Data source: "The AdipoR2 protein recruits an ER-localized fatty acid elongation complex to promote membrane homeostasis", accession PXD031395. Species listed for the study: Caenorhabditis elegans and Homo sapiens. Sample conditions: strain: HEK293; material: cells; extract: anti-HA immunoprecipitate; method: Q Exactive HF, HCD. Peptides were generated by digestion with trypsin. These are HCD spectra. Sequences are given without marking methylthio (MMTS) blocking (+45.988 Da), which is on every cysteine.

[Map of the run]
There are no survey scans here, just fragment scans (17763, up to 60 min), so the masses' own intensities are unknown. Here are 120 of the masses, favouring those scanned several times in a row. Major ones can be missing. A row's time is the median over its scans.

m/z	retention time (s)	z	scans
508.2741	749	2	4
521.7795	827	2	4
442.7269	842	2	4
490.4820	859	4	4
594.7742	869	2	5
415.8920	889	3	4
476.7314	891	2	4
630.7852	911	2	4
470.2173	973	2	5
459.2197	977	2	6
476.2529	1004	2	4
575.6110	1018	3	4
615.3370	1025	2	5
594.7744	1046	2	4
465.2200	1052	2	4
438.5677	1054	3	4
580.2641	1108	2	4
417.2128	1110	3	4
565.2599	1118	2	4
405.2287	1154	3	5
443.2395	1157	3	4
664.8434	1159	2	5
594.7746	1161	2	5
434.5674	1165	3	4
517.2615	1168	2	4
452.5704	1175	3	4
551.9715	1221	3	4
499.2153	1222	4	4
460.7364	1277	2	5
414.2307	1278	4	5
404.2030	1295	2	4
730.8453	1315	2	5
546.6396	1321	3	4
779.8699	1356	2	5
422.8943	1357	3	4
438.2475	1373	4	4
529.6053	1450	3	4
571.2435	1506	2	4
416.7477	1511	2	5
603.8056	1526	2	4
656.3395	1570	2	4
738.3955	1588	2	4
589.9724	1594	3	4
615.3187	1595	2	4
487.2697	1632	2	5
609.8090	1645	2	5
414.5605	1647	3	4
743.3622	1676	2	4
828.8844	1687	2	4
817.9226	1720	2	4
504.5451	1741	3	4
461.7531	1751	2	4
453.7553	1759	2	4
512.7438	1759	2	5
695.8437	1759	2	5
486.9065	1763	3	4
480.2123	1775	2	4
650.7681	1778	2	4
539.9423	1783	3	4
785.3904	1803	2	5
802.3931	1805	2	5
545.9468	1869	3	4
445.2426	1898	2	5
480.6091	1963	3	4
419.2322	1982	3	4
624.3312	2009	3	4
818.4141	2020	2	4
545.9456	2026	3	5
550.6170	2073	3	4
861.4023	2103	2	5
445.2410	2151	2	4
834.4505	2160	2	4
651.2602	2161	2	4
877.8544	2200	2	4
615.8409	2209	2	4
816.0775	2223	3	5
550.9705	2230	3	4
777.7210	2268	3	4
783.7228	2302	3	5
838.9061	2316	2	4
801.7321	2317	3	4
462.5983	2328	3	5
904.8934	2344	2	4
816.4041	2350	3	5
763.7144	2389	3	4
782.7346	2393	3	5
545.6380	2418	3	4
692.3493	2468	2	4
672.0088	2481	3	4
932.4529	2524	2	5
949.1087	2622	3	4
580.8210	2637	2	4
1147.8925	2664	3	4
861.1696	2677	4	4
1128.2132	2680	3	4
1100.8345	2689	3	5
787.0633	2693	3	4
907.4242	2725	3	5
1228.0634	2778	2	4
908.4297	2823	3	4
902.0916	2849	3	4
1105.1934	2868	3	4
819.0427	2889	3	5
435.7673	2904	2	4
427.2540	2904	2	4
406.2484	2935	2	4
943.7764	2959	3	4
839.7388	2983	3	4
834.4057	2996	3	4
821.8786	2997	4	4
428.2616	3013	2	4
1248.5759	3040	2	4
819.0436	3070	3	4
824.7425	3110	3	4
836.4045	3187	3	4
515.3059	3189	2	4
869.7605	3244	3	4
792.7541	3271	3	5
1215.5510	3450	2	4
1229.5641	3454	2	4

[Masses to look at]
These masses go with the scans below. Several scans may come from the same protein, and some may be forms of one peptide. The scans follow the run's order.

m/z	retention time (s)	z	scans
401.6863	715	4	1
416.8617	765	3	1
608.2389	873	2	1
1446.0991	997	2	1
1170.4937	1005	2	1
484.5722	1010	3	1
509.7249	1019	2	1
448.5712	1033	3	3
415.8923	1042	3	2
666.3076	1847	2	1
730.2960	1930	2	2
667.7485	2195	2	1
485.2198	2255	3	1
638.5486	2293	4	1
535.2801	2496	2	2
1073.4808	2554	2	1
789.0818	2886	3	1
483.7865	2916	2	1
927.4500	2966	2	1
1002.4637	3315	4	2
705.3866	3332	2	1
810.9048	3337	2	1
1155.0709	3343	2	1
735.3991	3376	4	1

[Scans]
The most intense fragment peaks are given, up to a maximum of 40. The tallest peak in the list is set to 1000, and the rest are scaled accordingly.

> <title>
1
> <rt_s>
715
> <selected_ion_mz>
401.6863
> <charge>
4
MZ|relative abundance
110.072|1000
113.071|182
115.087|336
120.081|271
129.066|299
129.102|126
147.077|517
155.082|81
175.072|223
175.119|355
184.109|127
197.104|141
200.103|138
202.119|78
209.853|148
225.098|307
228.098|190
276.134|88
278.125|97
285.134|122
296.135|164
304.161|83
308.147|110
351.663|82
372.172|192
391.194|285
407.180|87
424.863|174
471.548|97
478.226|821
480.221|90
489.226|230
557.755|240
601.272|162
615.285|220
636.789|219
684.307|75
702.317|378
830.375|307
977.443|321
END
Peaks accounted for: y1 +R 175.119, y2 +E 304.161, y3 +S 391.194, y4 +S 478.226, y5 +H 615.285, y5++ 308.147, y6 +S 702.317, y6++ 351.663, y7 +Q 830.375, y8 +F 977.443, y8++ 489.226, y9++ +H 557.755, y9+++ 372.172, y10++ +S 601.272, y11++ +A 636.789, y11+++ 424.863, b2 +SS 175.072, y6-H2O 684.307, y7-NH3++ 407.180, y8-H2O++ 480.221, a2 147.077, int(SH-CO) 197.104, int(SH) 225.098, int(FQ) 276.134, int(ASH-H2O) 278.125, int(HF) 285.134, int(ASH) 296.135, immonium H 110.072, immonium F 120.081
First choice: SSRASHFQSHSSER via the M+1 peak [0.90]
From: Filaggrin-2 (FLG2, Q5D862), a common contaminant

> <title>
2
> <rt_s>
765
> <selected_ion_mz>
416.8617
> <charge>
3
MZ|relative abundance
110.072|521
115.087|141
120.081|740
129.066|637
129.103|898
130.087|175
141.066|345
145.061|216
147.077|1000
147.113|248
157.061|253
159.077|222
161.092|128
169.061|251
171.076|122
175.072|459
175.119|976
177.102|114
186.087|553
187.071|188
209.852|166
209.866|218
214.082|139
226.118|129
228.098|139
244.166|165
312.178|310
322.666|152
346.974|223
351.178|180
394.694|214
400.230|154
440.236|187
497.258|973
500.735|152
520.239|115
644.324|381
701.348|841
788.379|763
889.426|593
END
Peaks accounted for: y1 +R 175.119, y2 +H 312.178, y3 +Q 440.236, y4 +G 497.258, y5 +F 644.324, y5++ 322.666, y6 +G 701.348, y6++ 351.178, y7 +S 788.379, y7++ 394.694, y8 +T 889.426, b2 +SS 175.072, y9-NH3++ 500.735, b2-H2O 157.061, b3-H2O 214.082, a2 147.077, int(SG) 145.061, int(GQ) 186.087, immonium H 110.072, immonium F 120.081
First choice: SSGQTSGFGQHR [0.99]
From: Filaggrin-2 (FLG2, Q5D862), a common contaminant

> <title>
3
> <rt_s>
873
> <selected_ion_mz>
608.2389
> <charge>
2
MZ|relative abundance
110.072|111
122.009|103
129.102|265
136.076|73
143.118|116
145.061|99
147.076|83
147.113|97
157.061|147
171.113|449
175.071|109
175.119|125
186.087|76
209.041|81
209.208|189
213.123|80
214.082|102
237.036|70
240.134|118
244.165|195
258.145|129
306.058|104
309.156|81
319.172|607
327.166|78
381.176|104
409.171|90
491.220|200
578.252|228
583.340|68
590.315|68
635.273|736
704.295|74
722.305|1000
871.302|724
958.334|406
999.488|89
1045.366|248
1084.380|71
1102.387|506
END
Peaks accounted for: y1 +R 175.119, y3 +SG 319.172, y5 +GD 491.220, y6 +S 578.252, y7 +G 635.273, y8 +S 722.305, y9 +C 871.302, y10 +S 958.334, y11 +S 1045.366, y12 +G 1102.387, b2 +LG 171.113, b3 +S 258.145, y8-H2O 704.295, y12-H2O 1084.380, b3-H2O 240.134, b4-H2O 327.166, a2 143.118, int(GS) 145.061, int(SS-CO) 147.076, int(SS-H2O) 157.061, int(SS) 175.071, int(SC-CO) 209.041, int(SC) 237.036
First choice: LGSSCSGSGDSGR [0.99]
From: Filaggrin-2 (FLG2, Q5D862), a common contaminant

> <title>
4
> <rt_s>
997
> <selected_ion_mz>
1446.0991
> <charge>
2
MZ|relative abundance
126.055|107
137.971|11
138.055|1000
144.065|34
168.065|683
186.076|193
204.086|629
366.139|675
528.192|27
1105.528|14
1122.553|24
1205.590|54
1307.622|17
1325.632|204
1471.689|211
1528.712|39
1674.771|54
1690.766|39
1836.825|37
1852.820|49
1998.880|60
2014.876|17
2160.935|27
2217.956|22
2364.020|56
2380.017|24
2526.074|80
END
Peaks accounted for: none
First choice: none found

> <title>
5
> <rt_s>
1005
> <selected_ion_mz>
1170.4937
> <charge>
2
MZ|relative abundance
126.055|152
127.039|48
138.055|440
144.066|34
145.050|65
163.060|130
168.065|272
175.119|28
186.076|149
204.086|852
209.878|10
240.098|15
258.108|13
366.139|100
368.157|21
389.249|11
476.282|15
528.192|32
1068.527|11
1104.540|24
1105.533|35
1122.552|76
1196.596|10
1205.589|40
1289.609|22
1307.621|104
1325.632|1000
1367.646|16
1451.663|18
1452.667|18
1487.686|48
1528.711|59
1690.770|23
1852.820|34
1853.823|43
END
Peaks accounted for: y1 +R 175.119, y3 +TI 389.249, y4 +S 476.282, b2 +EQ 258.108, b2-H2O 240.098, b3-H2O 368.157, HexNAc fragment 138.055, HexNAc fragment 144.066, HexNAc-2H2O 168.065, HexNAc-H2O 186.076, HexNAc 204.086, HexHexNAc 366.139, Hex2HexNAc 528.192, Y0 1122.552, Y1 1325.632, Y2 1528.711, Y3 1690.770, Y4 1852.820, Y4 isotope 1853.823
First choice: EQQFN[Glycan:HexNAc2Hex5]STIR via the M+1 peak [0.90]

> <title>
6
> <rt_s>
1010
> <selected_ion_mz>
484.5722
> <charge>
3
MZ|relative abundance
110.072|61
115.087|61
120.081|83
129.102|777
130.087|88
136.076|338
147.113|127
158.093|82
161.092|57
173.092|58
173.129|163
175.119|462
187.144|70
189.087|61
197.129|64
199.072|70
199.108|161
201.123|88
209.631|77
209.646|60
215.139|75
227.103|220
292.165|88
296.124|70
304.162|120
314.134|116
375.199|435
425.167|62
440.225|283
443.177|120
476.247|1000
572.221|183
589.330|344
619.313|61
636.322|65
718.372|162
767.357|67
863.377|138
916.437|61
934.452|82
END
Peaks accounted for: y1 +R 175.119, y2 +E 304.162, y3 +A 375.199, y4 +T 476.247, y5 +L 589.330, y6 +E 718.372, y8 +SE 934.452, b2 +YK 292.165, b7 863.377, y1-NH3 158.093, y8-H2O 916.437, int(TA) 173.092, int(LT-CO) 187.144, int(LT-H2O) 197.129, int(PE-CO) 199.108, int(LT) 215.139, int(PE) 227.103, int(PES-H2O) 296.124, int(PES) 314.134, int(PESE) 443.177, int(PESEE) 572.221, immonium Y 136.076
First choice: YKPESEELTAER [0.98]
From: Protein disulfide-isomerase (P4HB, P07237)

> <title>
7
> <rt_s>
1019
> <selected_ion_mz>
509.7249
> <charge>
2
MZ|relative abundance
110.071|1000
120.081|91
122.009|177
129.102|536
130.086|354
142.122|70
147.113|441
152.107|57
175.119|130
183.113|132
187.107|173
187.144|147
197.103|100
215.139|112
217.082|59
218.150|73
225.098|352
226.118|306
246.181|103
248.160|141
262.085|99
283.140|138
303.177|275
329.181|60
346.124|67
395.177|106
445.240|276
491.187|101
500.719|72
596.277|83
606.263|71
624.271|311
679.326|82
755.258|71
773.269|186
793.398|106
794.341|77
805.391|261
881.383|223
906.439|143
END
Peaks accounted for: y1 +K 147.113, y2 +V 246.181, y3 +C 395.177, y6 +GNL 679.326, y8 +SD 881.383, b2 +HS 225.098, b6 624.271, b7 +C 773.269, y1-H2O 129.102, y1-NH3 130.086, b6-H2O 606.263, b7-H2O 755.258, a2 197.103, a6 596.277, p-H2O++ 500.719, immonium H 110.071
First choice: HSDGNLCVK [0.99]
From: Signal recognition particle 9 kDa protein (SRP9, P49458)

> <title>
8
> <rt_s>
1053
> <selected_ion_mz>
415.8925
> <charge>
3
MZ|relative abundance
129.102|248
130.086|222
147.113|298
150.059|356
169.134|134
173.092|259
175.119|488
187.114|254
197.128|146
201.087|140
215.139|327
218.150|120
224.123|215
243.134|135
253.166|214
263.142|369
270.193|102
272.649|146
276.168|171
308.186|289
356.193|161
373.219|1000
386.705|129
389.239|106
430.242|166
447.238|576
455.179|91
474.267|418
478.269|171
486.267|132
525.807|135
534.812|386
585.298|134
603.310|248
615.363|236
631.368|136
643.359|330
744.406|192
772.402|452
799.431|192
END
Peaks accounted for: y1 +R 175.119, y4 +IGE 474.267, y5 +E 603.310, b5++ 272.649, b6 +V 643.359, b7 +E 772.402, b7++ 386.705, y5-H2O 585.298, a6 615.363, a7 744.406
First choice: MQGKVVEIGER [0.90]
From: Nuclear receptor NHR-102 (Q86PJ7, Caenorhabditis elegans)

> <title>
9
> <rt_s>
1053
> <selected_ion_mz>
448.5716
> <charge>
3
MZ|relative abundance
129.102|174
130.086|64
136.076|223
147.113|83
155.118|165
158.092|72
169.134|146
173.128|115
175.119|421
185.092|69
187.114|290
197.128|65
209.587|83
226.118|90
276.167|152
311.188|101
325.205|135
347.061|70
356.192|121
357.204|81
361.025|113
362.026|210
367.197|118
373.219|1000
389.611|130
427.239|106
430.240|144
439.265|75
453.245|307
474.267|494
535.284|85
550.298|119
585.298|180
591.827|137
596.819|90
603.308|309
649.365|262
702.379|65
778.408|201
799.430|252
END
Peaks accounted for: none
First choice: unassigned

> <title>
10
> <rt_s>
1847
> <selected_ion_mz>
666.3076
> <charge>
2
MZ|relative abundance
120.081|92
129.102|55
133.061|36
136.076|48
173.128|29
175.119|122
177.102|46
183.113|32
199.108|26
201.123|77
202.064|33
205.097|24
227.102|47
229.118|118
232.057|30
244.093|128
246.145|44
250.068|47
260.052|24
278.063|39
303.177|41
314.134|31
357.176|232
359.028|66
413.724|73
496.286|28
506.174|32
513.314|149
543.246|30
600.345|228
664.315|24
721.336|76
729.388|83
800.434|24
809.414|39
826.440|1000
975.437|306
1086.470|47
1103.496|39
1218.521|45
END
Peaks accounted for: y1 +R 175.119, y2 +Q 303.177, y4 +PL 513.314, y5 +S 600.345, y6 +E 729.388, y7 +P 826.440, y7++ 413.724, y8 +C 975.437, y9 +Q 1103.496, y10 +D 1218.521, b2 +LD 229.118, b3 +Q 357.176, b4 +C 506.174, y4-NH3 496.286, y7-NH3 809.414, y9-NH3 1086.470, y9-H2O++ 543.246, a2 201.123, int(PE-CO) 199.108, int(PE) 227.102, int(DQ) 244.093, int(QC-CO) 250.068, int(QC) 278.063, int(PES) 314.134
First choice: LDQCPESPLQR [0.99]
From: Keratinocyte proline-rich protein (KPRP, Q5T749) (or a close relative), a common contaminant

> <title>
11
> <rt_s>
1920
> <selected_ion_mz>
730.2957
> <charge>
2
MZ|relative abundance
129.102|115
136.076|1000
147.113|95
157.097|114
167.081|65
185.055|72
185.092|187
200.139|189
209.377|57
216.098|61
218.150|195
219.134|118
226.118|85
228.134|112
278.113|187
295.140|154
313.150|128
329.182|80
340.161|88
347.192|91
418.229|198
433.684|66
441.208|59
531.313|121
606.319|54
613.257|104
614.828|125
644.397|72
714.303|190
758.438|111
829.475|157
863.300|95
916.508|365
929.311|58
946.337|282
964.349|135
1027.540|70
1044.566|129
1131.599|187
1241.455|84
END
Peaks accounted for: y2 +LS 219.134, b4 441.208, b7 +SAD 714.303, b8 +C 863.300, b9 +T 964.349, b11 +YN 1241.455, b9-H2O 946.337, int(PQN) 340.161, int(PQNSAD) 613.257, immonium Y 136.076
First choice: TPQNSADCTYNLS [0.85]

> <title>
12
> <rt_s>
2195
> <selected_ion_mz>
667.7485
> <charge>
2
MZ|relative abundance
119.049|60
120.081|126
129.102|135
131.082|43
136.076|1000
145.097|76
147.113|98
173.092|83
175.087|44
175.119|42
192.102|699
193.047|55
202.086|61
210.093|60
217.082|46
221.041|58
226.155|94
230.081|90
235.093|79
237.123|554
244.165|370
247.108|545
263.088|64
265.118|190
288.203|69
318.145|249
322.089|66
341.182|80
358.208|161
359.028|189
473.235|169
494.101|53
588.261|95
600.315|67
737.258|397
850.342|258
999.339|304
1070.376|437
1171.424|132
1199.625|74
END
Peaks accounted for: y1 +K 147.113, y2 +P 244.165, y3 +N 358.208, y4 +D 473.235, y5 +D 588.261, y6 +C 737.258, y7 +L 850.342, y8 +C 999.339, y9 +A 1070.376, y10 +T 1171.424, b2 +YT 265.118, y1-H2O 129.102, y2-H2O 226.155, y3-NH3 341.182, b2-H2O 247.108, b3-H2O 318.145, a2 237.123, int(TA-CO) 145.097, int(TA) 173.092, int(AC-CO) 193.047, int(AC) 221.041, int(CL-CO) 235.093, int(CL) 263.088, int(TAC) 322.089, int(CDDN) 494.101, immonium Y 136.076
First choice: YTACLCDDNPK [0.99]
From: Prolactin-inducible protein (PIP, P12273)

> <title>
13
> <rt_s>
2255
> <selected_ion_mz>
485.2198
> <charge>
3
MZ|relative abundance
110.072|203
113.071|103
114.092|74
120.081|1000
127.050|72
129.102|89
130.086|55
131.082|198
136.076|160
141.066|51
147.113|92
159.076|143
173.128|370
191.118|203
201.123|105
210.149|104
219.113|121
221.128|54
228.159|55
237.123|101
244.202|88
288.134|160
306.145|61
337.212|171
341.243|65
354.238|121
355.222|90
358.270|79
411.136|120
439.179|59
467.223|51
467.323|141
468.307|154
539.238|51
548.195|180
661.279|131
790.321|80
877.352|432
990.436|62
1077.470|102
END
Peaks accounted for: y1 +K 147.113, y3 +CD 411.136, y4 +H 548.195, y5 +L 661.279, y6 +E 790.321, y7 +S 877.352, y7++ 439.179, y8 +L 990.436, y1-H2O 129.102, y1-NH3 130.086, a2 221.128, int(LS-CO) 173.128, int(LS) 201.123, int(SELH) 467.223, immonium H 110.072, immonium F 120.081
First choice: TFSQLSELHCDK [0.95]
From: Hemoglobin subunit delta (HBD, P02042) (or a close relative)

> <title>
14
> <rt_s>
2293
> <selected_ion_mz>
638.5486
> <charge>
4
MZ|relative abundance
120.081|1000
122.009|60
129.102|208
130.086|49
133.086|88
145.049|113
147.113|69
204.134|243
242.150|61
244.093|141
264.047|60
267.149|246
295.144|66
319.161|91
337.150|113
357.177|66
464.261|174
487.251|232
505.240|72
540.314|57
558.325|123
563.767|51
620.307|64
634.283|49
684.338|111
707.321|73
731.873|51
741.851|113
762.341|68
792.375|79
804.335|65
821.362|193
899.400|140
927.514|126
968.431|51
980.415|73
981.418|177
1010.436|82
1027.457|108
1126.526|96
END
Peaks accounted for: y1 +K 147.113, y2 +G 204.134, y3 +D 319.161, y4 +W 505.240, y5 +E 634.283, y6 +Q 762.341, y7 +H 899.400, y8 +Q 1027.457, y9 +V 1126.526, y9++ 563.767, y10++ +L 620.307, y12++ +GA 684.338, y13++ +D 741.851, y14++ +T 792.375, b5 558.325, b6 +C 707.321, b7 +N 821.362, b8 +F 968.431, y1-H2O 129.102, y1-NH3 130.086, y8-NH3 1010.436, b5-H2O 540.314, b7-NH3 804.335, int(GAL) 242.150, int(DGA) 244.093, int(CN) 264.047, int(DGAL) 357.177, immonium F 120.081
First choice: KTQTVCNFTDGALVQHQEWDGK [0.99]
From: Fatty acid-binding protein 5 (FABP5, Q01469)

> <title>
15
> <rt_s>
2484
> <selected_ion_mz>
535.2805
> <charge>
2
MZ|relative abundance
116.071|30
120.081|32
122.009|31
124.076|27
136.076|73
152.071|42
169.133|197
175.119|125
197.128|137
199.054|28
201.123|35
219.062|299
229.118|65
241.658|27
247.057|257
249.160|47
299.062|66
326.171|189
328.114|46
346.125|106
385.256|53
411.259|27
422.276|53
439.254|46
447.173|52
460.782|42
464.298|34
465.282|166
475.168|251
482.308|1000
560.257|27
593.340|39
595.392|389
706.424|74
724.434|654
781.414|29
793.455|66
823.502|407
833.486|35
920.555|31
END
Peaks accounted for: y1 +R 175.119, y3 +PI 385.256, y4 +P 482.308, y4++ 241.658, y5 +I 595.392, y6 +E 724.434, y7 +V 823.502, y8 +P 920.555, y8++ 460.782, b2 +CP 247.057, b3 +V 346.125, b4 +E 475.168, y4-H2O 464.298, y4-NH3 465.282, y6-H2O 706.424, b3-H2O 328.114, a1 122.009, a2 219.062, a4 447.173, int(PV-CO) 169.133, int(PV) 197.128, int(VE-CO) 201.123, int(VE) 229.118, int(PVE) 326.171, int(PVEI) 439.254
First choice: CPVEIPPIR [0.99]
From: Keratinocyte proline-rich protein (KPRP, Q5T749) (or a close relative), a common contaminant

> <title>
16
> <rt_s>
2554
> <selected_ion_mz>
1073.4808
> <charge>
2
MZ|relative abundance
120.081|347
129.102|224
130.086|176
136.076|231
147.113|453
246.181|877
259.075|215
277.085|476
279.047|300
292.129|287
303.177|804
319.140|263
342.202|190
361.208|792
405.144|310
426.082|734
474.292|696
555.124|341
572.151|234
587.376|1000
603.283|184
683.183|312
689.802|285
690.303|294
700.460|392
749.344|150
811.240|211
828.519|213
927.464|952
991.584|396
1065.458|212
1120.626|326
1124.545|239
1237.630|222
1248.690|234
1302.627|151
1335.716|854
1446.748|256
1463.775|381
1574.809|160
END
Peaks accounted for: y1 +K 147.113, y2 +V 246.181, y3 +D 361.208, y4 +L 474.292, y5 +L 587.376, y6 +I 700.460, y7 +Q 828.519, y8 +Y 991.584, y9 +E 1120.626, y10 +Q 1248.690, y11 +S 1335.716, y12 +Q 1463.775, b2 +CE 279.047, b3 +M[Oxidation] 426.082, b4 +E 555.124, b5 +Q 683.183, b6 +Q 811.240, y1-H2O 129.102, y1-NH3 130.086, y12-NH3 1446.748, y13-NH3 1574.809, int(EM[Oxidation]-H2O) 259.075, int(EM[Oxidation]) 277.085, int(YQ) 292.129, int(LLD) 342.202, int(M[Oxidation]EQ) 405.144, immonium Y 136.076
First choice: CEM[Oxidation]EQQSQEYQILLDVK [0.99]
From: Keratin, type I cytoskeletal 16 (KRT16, P08779) (or a close relative), a common contaminant

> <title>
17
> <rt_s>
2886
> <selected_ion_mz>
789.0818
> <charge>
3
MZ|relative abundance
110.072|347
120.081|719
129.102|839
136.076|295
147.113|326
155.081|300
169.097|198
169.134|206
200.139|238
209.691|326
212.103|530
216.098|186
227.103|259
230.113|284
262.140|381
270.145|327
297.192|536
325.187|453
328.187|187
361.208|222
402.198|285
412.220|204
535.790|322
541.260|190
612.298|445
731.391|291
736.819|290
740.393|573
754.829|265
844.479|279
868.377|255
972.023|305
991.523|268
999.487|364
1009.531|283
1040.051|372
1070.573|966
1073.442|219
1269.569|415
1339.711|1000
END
Peaks accounted for: y1 +K 147.113, y2 +D 262.140, y3 +V 361.208, y6 +QEI 731.391, y7 +I 844.479, y9 +PE 1070.573, y9++ 535.790, y12 +PAT 1339.711, y19++ 991.523, y20++ +P 1040.051, y1-H2O 129.102, int(PGG) 212.103, int(PAT) 270.145, int(AKP) 297.192, int(IPGG) 325.187, int(IVD) 328.187, int(PGGLS) 412.220, int(PGGLSE) 541.260
First choice: [Acetyl]-MIPGGLSEAKPATPEIQEIVDK [0.90]
From: Cystatin-A (CSTA, P01040)

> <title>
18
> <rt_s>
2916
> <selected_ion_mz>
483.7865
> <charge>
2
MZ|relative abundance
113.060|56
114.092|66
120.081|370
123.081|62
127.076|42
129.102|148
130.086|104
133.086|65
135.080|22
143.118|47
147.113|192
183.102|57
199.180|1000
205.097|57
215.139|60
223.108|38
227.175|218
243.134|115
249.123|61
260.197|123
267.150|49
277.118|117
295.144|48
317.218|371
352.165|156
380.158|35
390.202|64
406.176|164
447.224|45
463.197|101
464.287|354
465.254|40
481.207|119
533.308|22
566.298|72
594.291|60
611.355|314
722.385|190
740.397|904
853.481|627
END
Peaks accounted for: y1 +K 147.113, y2 +L 260.197, y3 +G 317.218, y4 +F 464.287, y5 +F 611.355, y6 +E 740.397, y7 +L 853.481, b2 +IL 227.175, y1-H2O 129.102, y1-NH3 130.086, y6-H2O 722.385, a2 199.180, int(FG) 205.097, int(LE-CO) 215.139, int(LE) 243.134, int(EF-CO) 249.123, int(FF-CO) 267.150, int(EF) 277.118, int(FF) 295.144, int(FFG) 352.165, int(LEF) 390.202, int(EFFG) 481.207, immonium F 120.081
First choice: ILEFFGLK [0.99]
From: Protein disulfide-isomerase (P4HB, P07237)

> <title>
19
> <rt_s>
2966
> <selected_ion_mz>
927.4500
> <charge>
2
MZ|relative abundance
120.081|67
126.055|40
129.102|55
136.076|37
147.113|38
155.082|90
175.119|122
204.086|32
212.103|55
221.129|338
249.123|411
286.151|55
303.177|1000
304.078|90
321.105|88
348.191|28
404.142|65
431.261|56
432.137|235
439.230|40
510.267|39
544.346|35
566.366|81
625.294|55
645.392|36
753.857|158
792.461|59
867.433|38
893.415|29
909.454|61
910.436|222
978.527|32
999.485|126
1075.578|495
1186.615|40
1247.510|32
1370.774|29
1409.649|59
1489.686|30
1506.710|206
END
Peaks accounted for: y1 +K 147.113, y4 +GNI 431.261, y5 +L 544.346, y6 +T 645.392, y7 +F 792.461, y9 +GE 978.527, y10 +P 1075.578, y13 +GCQ 1409.649, y14 +P 1506.710, y14++ 753.857, b2 +TF 249.123, b3 +V 348.191, y1-H2O 129.102, y11-NH3 1186.615, y14-NH3 1489.686, a2 221.129, int(PG) 155.082, int(PGC) 304.078, int(PGCQ) 432.137, immonium F 120.081
First choice: TFVPGCQPGEFTLGNIK [0.99]
From: Neutrophil gelatinase-associated lipocalin (LCN2, P80188)

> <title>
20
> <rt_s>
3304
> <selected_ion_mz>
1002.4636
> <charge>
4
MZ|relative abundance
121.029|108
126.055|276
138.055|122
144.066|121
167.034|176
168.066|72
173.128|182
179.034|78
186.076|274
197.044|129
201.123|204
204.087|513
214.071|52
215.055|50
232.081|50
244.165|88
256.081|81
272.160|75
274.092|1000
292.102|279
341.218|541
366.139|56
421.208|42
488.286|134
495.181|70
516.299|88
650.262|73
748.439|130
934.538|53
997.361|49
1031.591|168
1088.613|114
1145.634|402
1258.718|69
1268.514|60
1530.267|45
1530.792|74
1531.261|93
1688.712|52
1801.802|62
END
Peaks accounted for: none
First choice: not identified

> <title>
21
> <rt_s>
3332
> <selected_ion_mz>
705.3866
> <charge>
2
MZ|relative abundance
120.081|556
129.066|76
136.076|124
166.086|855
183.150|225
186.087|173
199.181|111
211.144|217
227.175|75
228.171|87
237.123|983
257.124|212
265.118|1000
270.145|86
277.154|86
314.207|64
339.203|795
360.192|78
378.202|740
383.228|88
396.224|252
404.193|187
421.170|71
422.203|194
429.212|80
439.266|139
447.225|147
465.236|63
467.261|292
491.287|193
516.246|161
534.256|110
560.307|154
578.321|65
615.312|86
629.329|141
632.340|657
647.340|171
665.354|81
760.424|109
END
Peaks accounted for: y1 +F 166.086, y2 +A 237.123, y4 +QG 422.203, y6 +PL 632.340, b2 +TY 265.118, b3 +L 378.202, b4 +I 491.287, b5 +S 578.321, b6 +S 665.354, y4-H2O 404.193, y6-NH3 615.312, b3-H2O 360.192, b5-H2O 560.307, b6-H2O 647.340, b7-H2O 760.424, int(GA) 129.066, int(IP-CO) 183.150, int(QG) 186.087, int(LI-CO) 199.181, int(IP) 211.144, int(LI) 227.175, int(QGA) 257.124, int(YL) 277.154, int(LIS) 314.207, int(PLQ) 339.203, int(PLQG) 396.224, int(PLQGA) 467.261, immonium F 120.081, immonium Y 136.076
First choice: TYLISSIPLQGAF [0.99]
From: Prolactin-inducible protein (PIP, P12273)

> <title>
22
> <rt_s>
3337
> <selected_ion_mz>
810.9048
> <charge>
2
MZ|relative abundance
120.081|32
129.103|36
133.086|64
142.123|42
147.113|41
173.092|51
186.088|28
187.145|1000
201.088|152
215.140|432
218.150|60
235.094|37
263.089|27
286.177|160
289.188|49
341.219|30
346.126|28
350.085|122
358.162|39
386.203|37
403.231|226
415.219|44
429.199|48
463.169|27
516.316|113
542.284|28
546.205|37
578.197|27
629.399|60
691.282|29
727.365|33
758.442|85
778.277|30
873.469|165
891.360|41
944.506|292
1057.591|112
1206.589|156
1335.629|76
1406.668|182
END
Peaks accounted for: y1 +K 147.113, y2 +A 218.150, y3 +A 289.188, y4 +N 403.231, y5 +I 516.316, y6 +L 629.399, y7 +E 758.442, y8 +D 873.469, y9 +A 944.506, y10 +L 1057.591, y11 +C 1206.589, y12 +E 1335.629, y13 +A 1406.668, b2 +TI 215.140, b3 +A 286.177, b4 +E 415.219, y1-H2O 129.103, y4-NH3 386.203, b5-H2O 546.205, a2 187.145, int(AE-CO) 173.092, int(NA) 186.088, int(AE) 201.088, int(CL-CO) 235.094, int(CL) 263.089, int(LIN) 341.219, int(AEC) 350.085, int(DEL) 358.162, int(LADE) 429.199, int(IAEC) 463.169
First choice: TIAECLADELINAAK [0.99]
From: Small ribosomal subunit protein uS7 (RPS5, P46782) (or a close relative)

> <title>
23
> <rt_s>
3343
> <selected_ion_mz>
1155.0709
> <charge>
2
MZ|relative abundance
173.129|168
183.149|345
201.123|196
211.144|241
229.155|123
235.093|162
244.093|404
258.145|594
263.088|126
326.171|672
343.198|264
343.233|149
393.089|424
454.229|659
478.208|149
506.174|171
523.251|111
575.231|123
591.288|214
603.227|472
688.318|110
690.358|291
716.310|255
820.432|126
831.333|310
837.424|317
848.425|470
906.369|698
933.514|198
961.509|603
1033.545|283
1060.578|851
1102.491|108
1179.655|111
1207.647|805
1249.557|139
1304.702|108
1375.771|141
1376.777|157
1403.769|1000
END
Peaks accounted for: y8 906.369, y10 +PV 1102.491, y11 +F 1249.557, b2 +SL 201.123, b3 +G 258.145, b8 848.425, b9 +I 961.509, b10 +V 1060.578, b11 +F 1207.647, b12 +P 1304.702, b13 +V 1403.769, a2 173.129, a8 820.432, a9 933.514, a11 1179.655, a13 1375.771, int(LP-CO) 183.149, int(LP) 211.144, int(CI-CO) 235.093, int(EN) 244.093, int(CI) 263.088, int(PID) 326.171, int(DQC) 393.089, int(LPEN) 454.229, int(IDQC) 506.174, int(PENHI) 591.288, int(PIDQC) 603.227, int(PENHIV) 690.358, int(PIDQCI) 716.310, a13 isotope 1376.777
First choice: SLGLPENHIVFPVPIDQCIDG [0.90]
From: Neutrophil gelatinase-associated lipocalin (LCN2, P80188)

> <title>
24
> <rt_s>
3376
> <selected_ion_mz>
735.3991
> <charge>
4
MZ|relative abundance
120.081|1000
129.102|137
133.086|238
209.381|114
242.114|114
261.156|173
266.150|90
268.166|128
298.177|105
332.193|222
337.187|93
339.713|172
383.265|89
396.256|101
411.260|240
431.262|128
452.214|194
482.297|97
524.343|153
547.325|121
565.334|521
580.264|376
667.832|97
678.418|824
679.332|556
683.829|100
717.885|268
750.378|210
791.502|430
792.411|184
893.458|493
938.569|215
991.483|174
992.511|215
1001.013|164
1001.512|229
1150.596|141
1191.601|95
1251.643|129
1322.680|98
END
Peaks accounted for: y2 +NK 261.156, y3 +A 332.193, y4 +V 431.262, y5 +C 580.264, y6 +V 679.332, y7 +I 792.411, y8 +T 893.458, y11 +GTV 1150.596, y12 +T 1251.643, y13 +A 1322.680, y20++ 1001.013, b3 +PVA 268.166, b6 +PTV 565.334, b7 +L 678.418, b8 +I 791.502, b9 +F 938.569, y1-H2O 129.102, b6-H2O 547.325, int(PPA) 266.150, int(PTV) 298.177, int(PPAA) 337.187, int(PTVL) 411.260, int(PPAAD) 452.214, int(PTVLI) 524.343, immonium F 120.081, y20++ isotope 1001.512
First choice: PVAPTVLIFPPAADQVATGTVTIVCVANK [0.99]

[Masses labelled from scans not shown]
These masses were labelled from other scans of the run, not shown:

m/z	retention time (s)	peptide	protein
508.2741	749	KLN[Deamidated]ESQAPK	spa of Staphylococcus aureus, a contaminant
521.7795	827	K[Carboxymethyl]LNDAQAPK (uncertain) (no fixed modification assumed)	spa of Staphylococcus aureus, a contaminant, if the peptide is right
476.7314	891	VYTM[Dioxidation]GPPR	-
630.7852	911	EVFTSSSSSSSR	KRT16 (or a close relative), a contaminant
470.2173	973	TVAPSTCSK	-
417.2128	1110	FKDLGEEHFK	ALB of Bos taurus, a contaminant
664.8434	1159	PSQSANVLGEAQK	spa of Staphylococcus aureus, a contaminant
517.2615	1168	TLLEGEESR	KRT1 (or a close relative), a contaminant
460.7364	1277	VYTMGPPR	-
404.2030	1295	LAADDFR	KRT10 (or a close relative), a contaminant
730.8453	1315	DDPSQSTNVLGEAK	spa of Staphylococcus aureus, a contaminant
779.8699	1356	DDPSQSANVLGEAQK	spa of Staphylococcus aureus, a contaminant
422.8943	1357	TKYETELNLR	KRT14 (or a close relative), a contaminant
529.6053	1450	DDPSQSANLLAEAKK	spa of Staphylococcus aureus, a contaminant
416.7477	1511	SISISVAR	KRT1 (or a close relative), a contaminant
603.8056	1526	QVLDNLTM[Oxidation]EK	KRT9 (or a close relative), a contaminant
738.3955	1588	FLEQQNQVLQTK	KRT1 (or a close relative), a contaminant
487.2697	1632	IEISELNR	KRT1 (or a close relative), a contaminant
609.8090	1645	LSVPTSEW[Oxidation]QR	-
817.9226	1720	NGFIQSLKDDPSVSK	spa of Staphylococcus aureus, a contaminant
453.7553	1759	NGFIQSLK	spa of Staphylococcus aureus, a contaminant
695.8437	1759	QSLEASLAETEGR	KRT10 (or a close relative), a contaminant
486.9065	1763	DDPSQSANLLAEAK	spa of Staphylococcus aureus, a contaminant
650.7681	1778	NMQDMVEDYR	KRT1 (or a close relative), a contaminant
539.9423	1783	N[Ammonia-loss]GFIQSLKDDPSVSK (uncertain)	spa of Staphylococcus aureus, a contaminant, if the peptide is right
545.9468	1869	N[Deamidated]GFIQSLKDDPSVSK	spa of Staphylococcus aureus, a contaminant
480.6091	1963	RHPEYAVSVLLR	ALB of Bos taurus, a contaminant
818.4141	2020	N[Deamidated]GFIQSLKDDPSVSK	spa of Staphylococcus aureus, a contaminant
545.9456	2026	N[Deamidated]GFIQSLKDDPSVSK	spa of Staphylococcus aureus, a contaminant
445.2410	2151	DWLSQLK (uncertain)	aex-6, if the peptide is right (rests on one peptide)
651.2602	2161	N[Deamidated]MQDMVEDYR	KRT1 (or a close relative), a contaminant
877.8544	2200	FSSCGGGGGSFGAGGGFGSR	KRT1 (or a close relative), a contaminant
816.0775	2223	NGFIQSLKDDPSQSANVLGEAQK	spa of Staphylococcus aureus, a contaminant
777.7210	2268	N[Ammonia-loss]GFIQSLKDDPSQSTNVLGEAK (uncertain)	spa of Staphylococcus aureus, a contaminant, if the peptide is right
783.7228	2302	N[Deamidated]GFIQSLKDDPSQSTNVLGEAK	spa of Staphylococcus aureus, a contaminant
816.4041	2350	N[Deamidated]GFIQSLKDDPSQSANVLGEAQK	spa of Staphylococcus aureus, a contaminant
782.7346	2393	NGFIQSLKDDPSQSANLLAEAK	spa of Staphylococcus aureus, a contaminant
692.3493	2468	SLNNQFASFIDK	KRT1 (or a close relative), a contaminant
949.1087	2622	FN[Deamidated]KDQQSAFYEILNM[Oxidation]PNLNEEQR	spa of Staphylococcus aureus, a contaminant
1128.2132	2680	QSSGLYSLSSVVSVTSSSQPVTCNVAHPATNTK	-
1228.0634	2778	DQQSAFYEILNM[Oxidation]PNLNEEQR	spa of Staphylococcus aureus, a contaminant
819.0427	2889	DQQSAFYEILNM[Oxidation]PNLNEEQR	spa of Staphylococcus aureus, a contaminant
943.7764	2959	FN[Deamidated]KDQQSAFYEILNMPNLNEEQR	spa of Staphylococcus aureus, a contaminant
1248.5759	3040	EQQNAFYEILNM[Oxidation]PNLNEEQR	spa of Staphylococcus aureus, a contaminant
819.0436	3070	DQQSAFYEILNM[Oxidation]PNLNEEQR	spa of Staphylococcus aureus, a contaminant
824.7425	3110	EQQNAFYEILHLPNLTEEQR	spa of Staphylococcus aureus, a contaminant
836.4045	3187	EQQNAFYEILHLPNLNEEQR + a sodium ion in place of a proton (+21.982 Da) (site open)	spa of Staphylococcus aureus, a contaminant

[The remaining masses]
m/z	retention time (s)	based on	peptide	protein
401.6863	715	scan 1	SSRASHFQSHSSER via the M+1 peak	FLG2, a contaminant
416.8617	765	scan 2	SSGQTSGFGQHR	FLG2, a contaminant
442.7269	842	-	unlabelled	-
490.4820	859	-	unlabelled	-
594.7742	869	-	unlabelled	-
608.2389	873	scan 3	LGSSCSGSGDSGR	FLG2, a contaminant
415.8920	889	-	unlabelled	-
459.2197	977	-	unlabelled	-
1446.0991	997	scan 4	unlabelled	-
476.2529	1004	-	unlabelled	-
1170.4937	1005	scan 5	EQQFN[Glycan:HexNAc2Hex5]STIR via the M+1 peak	-
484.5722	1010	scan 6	YKPESEELTAER	P4HB
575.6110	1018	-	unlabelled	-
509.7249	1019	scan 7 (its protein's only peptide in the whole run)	HSDGNLCVK	SRP9 (rests on one peptide)
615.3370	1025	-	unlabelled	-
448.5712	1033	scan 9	unlabelled	-
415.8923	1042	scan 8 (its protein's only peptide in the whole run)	MQGKVVEIGER	Nuclear receptor NHR-102 (Q86PJ7) (rests on one peptide)
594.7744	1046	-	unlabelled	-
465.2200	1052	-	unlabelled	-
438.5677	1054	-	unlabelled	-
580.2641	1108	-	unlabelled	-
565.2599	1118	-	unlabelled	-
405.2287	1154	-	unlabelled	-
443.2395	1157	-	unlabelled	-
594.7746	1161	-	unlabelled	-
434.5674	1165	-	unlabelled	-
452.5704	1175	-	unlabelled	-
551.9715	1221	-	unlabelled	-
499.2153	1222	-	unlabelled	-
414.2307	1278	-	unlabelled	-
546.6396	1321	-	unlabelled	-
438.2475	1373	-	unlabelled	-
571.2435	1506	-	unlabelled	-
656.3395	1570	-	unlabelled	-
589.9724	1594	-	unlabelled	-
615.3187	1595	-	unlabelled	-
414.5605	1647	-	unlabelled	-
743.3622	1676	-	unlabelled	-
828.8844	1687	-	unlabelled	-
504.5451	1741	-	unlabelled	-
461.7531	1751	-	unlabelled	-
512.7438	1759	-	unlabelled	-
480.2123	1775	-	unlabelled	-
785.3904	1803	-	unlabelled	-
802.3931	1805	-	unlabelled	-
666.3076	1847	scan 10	LDQCPESPLQR	KPRP (or a close relative), a contaminant
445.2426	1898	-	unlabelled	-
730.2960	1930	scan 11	TPQNSADCTYNLS	-
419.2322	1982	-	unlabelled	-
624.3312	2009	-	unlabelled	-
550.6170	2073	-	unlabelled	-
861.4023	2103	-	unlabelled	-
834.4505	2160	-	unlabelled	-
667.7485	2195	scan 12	YTACLCDDNPK	PIP
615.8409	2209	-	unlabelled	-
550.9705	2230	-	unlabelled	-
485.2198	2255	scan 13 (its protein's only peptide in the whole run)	TFSQLSELHCDK	HBD (or a close relative) (rests on one peptide)
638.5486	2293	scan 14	KTQTVCNFTDGALVQHQEWDGK	FABP5
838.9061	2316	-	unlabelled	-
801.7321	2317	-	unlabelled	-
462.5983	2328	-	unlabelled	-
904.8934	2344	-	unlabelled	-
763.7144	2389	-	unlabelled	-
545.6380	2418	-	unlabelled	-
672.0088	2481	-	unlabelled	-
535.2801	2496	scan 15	CPVEIPPIR	KPRP (or a close relative), a contaminant
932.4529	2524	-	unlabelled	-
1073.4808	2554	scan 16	CEM[Oxidation]EQQSQEYQILLDVK	KRT16 (or a close relative), a contaminant
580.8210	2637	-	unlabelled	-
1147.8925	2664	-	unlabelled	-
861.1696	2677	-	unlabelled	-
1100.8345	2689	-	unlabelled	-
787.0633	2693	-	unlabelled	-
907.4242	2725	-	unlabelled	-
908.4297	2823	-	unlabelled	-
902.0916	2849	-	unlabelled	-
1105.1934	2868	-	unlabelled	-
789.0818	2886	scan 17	[Acetyl]-MIPGGLSEAKPATPEIQEIVDK	CSTA
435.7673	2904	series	likely a PEG-type polymer or detergent, one of a series 44.026 Da apart in neutral mass	-
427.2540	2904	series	likely a PEG-type polymer or detergent, one of a series 44.026 Da apart in neutral mass	-
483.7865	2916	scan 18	ILEFFGLK	P4HB
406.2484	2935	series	likely a PEG-type polymer or detergent, one of a series 44.026 Da apart in neutral mass	-
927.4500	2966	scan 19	TFVPGCQPGEFTLGNIK	LCN2
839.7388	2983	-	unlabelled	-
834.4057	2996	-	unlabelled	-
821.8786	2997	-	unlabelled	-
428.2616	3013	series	likely a PEG-type polymer or detergent, one of a series 44.026 Da apart in neutral mass	-
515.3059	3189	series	likely a PEG-type polymer or detergent, one of a series 44.026 Da apart in neutral mass	-
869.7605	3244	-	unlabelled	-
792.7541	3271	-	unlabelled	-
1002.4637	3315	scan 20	unlabelled	-
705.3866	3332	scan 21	TYLISSIPLQGAF	PIP
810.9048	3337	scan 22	TIAECLADELINAAK	RPS5 (or a close relative)
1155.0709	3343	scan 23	SLGLPENHIVFPVPIDQCIDG	LCN2
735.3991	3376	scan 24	PVAPTVLIFPPAADQVATGTVTIVCVANK	-
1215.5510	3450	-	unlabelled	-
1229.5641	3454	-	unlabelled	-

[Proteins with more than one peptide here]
- Scans 1, 2 and 3: 3 peptides of Filaggrin-2 (FLG2, Q5D862), a common contaminant. These scans cover residues 263-275, 864-875 and 2322-2335 of its 2391 residues.
- Scans 6 and 18: 2 peptides of Protein disulfide-isomerase (P4HB, P07237). These scans cover residues 301-308 and 327-338 of its 508 residues.
- Scans 10 and 15: 2 peptides of Keratinocyte proline-rich protein (KPRP, Q5T749), a common contaminant. These scans cover residues 343-351 and 388-398 of its 579 residues.
- Scans 12 and 21: 2 peptides of Prolactin-inducible protein (PIP, P12273). These scans cover residues 70-82 and 86-96 of its 146 residues.
- Scans 19 and 23: 2 peptides of Neutrophil gelatinase-associated lipocalin (LCN2, P80188). These scans cover residues 102-118 and 178-198 of its 198 residues.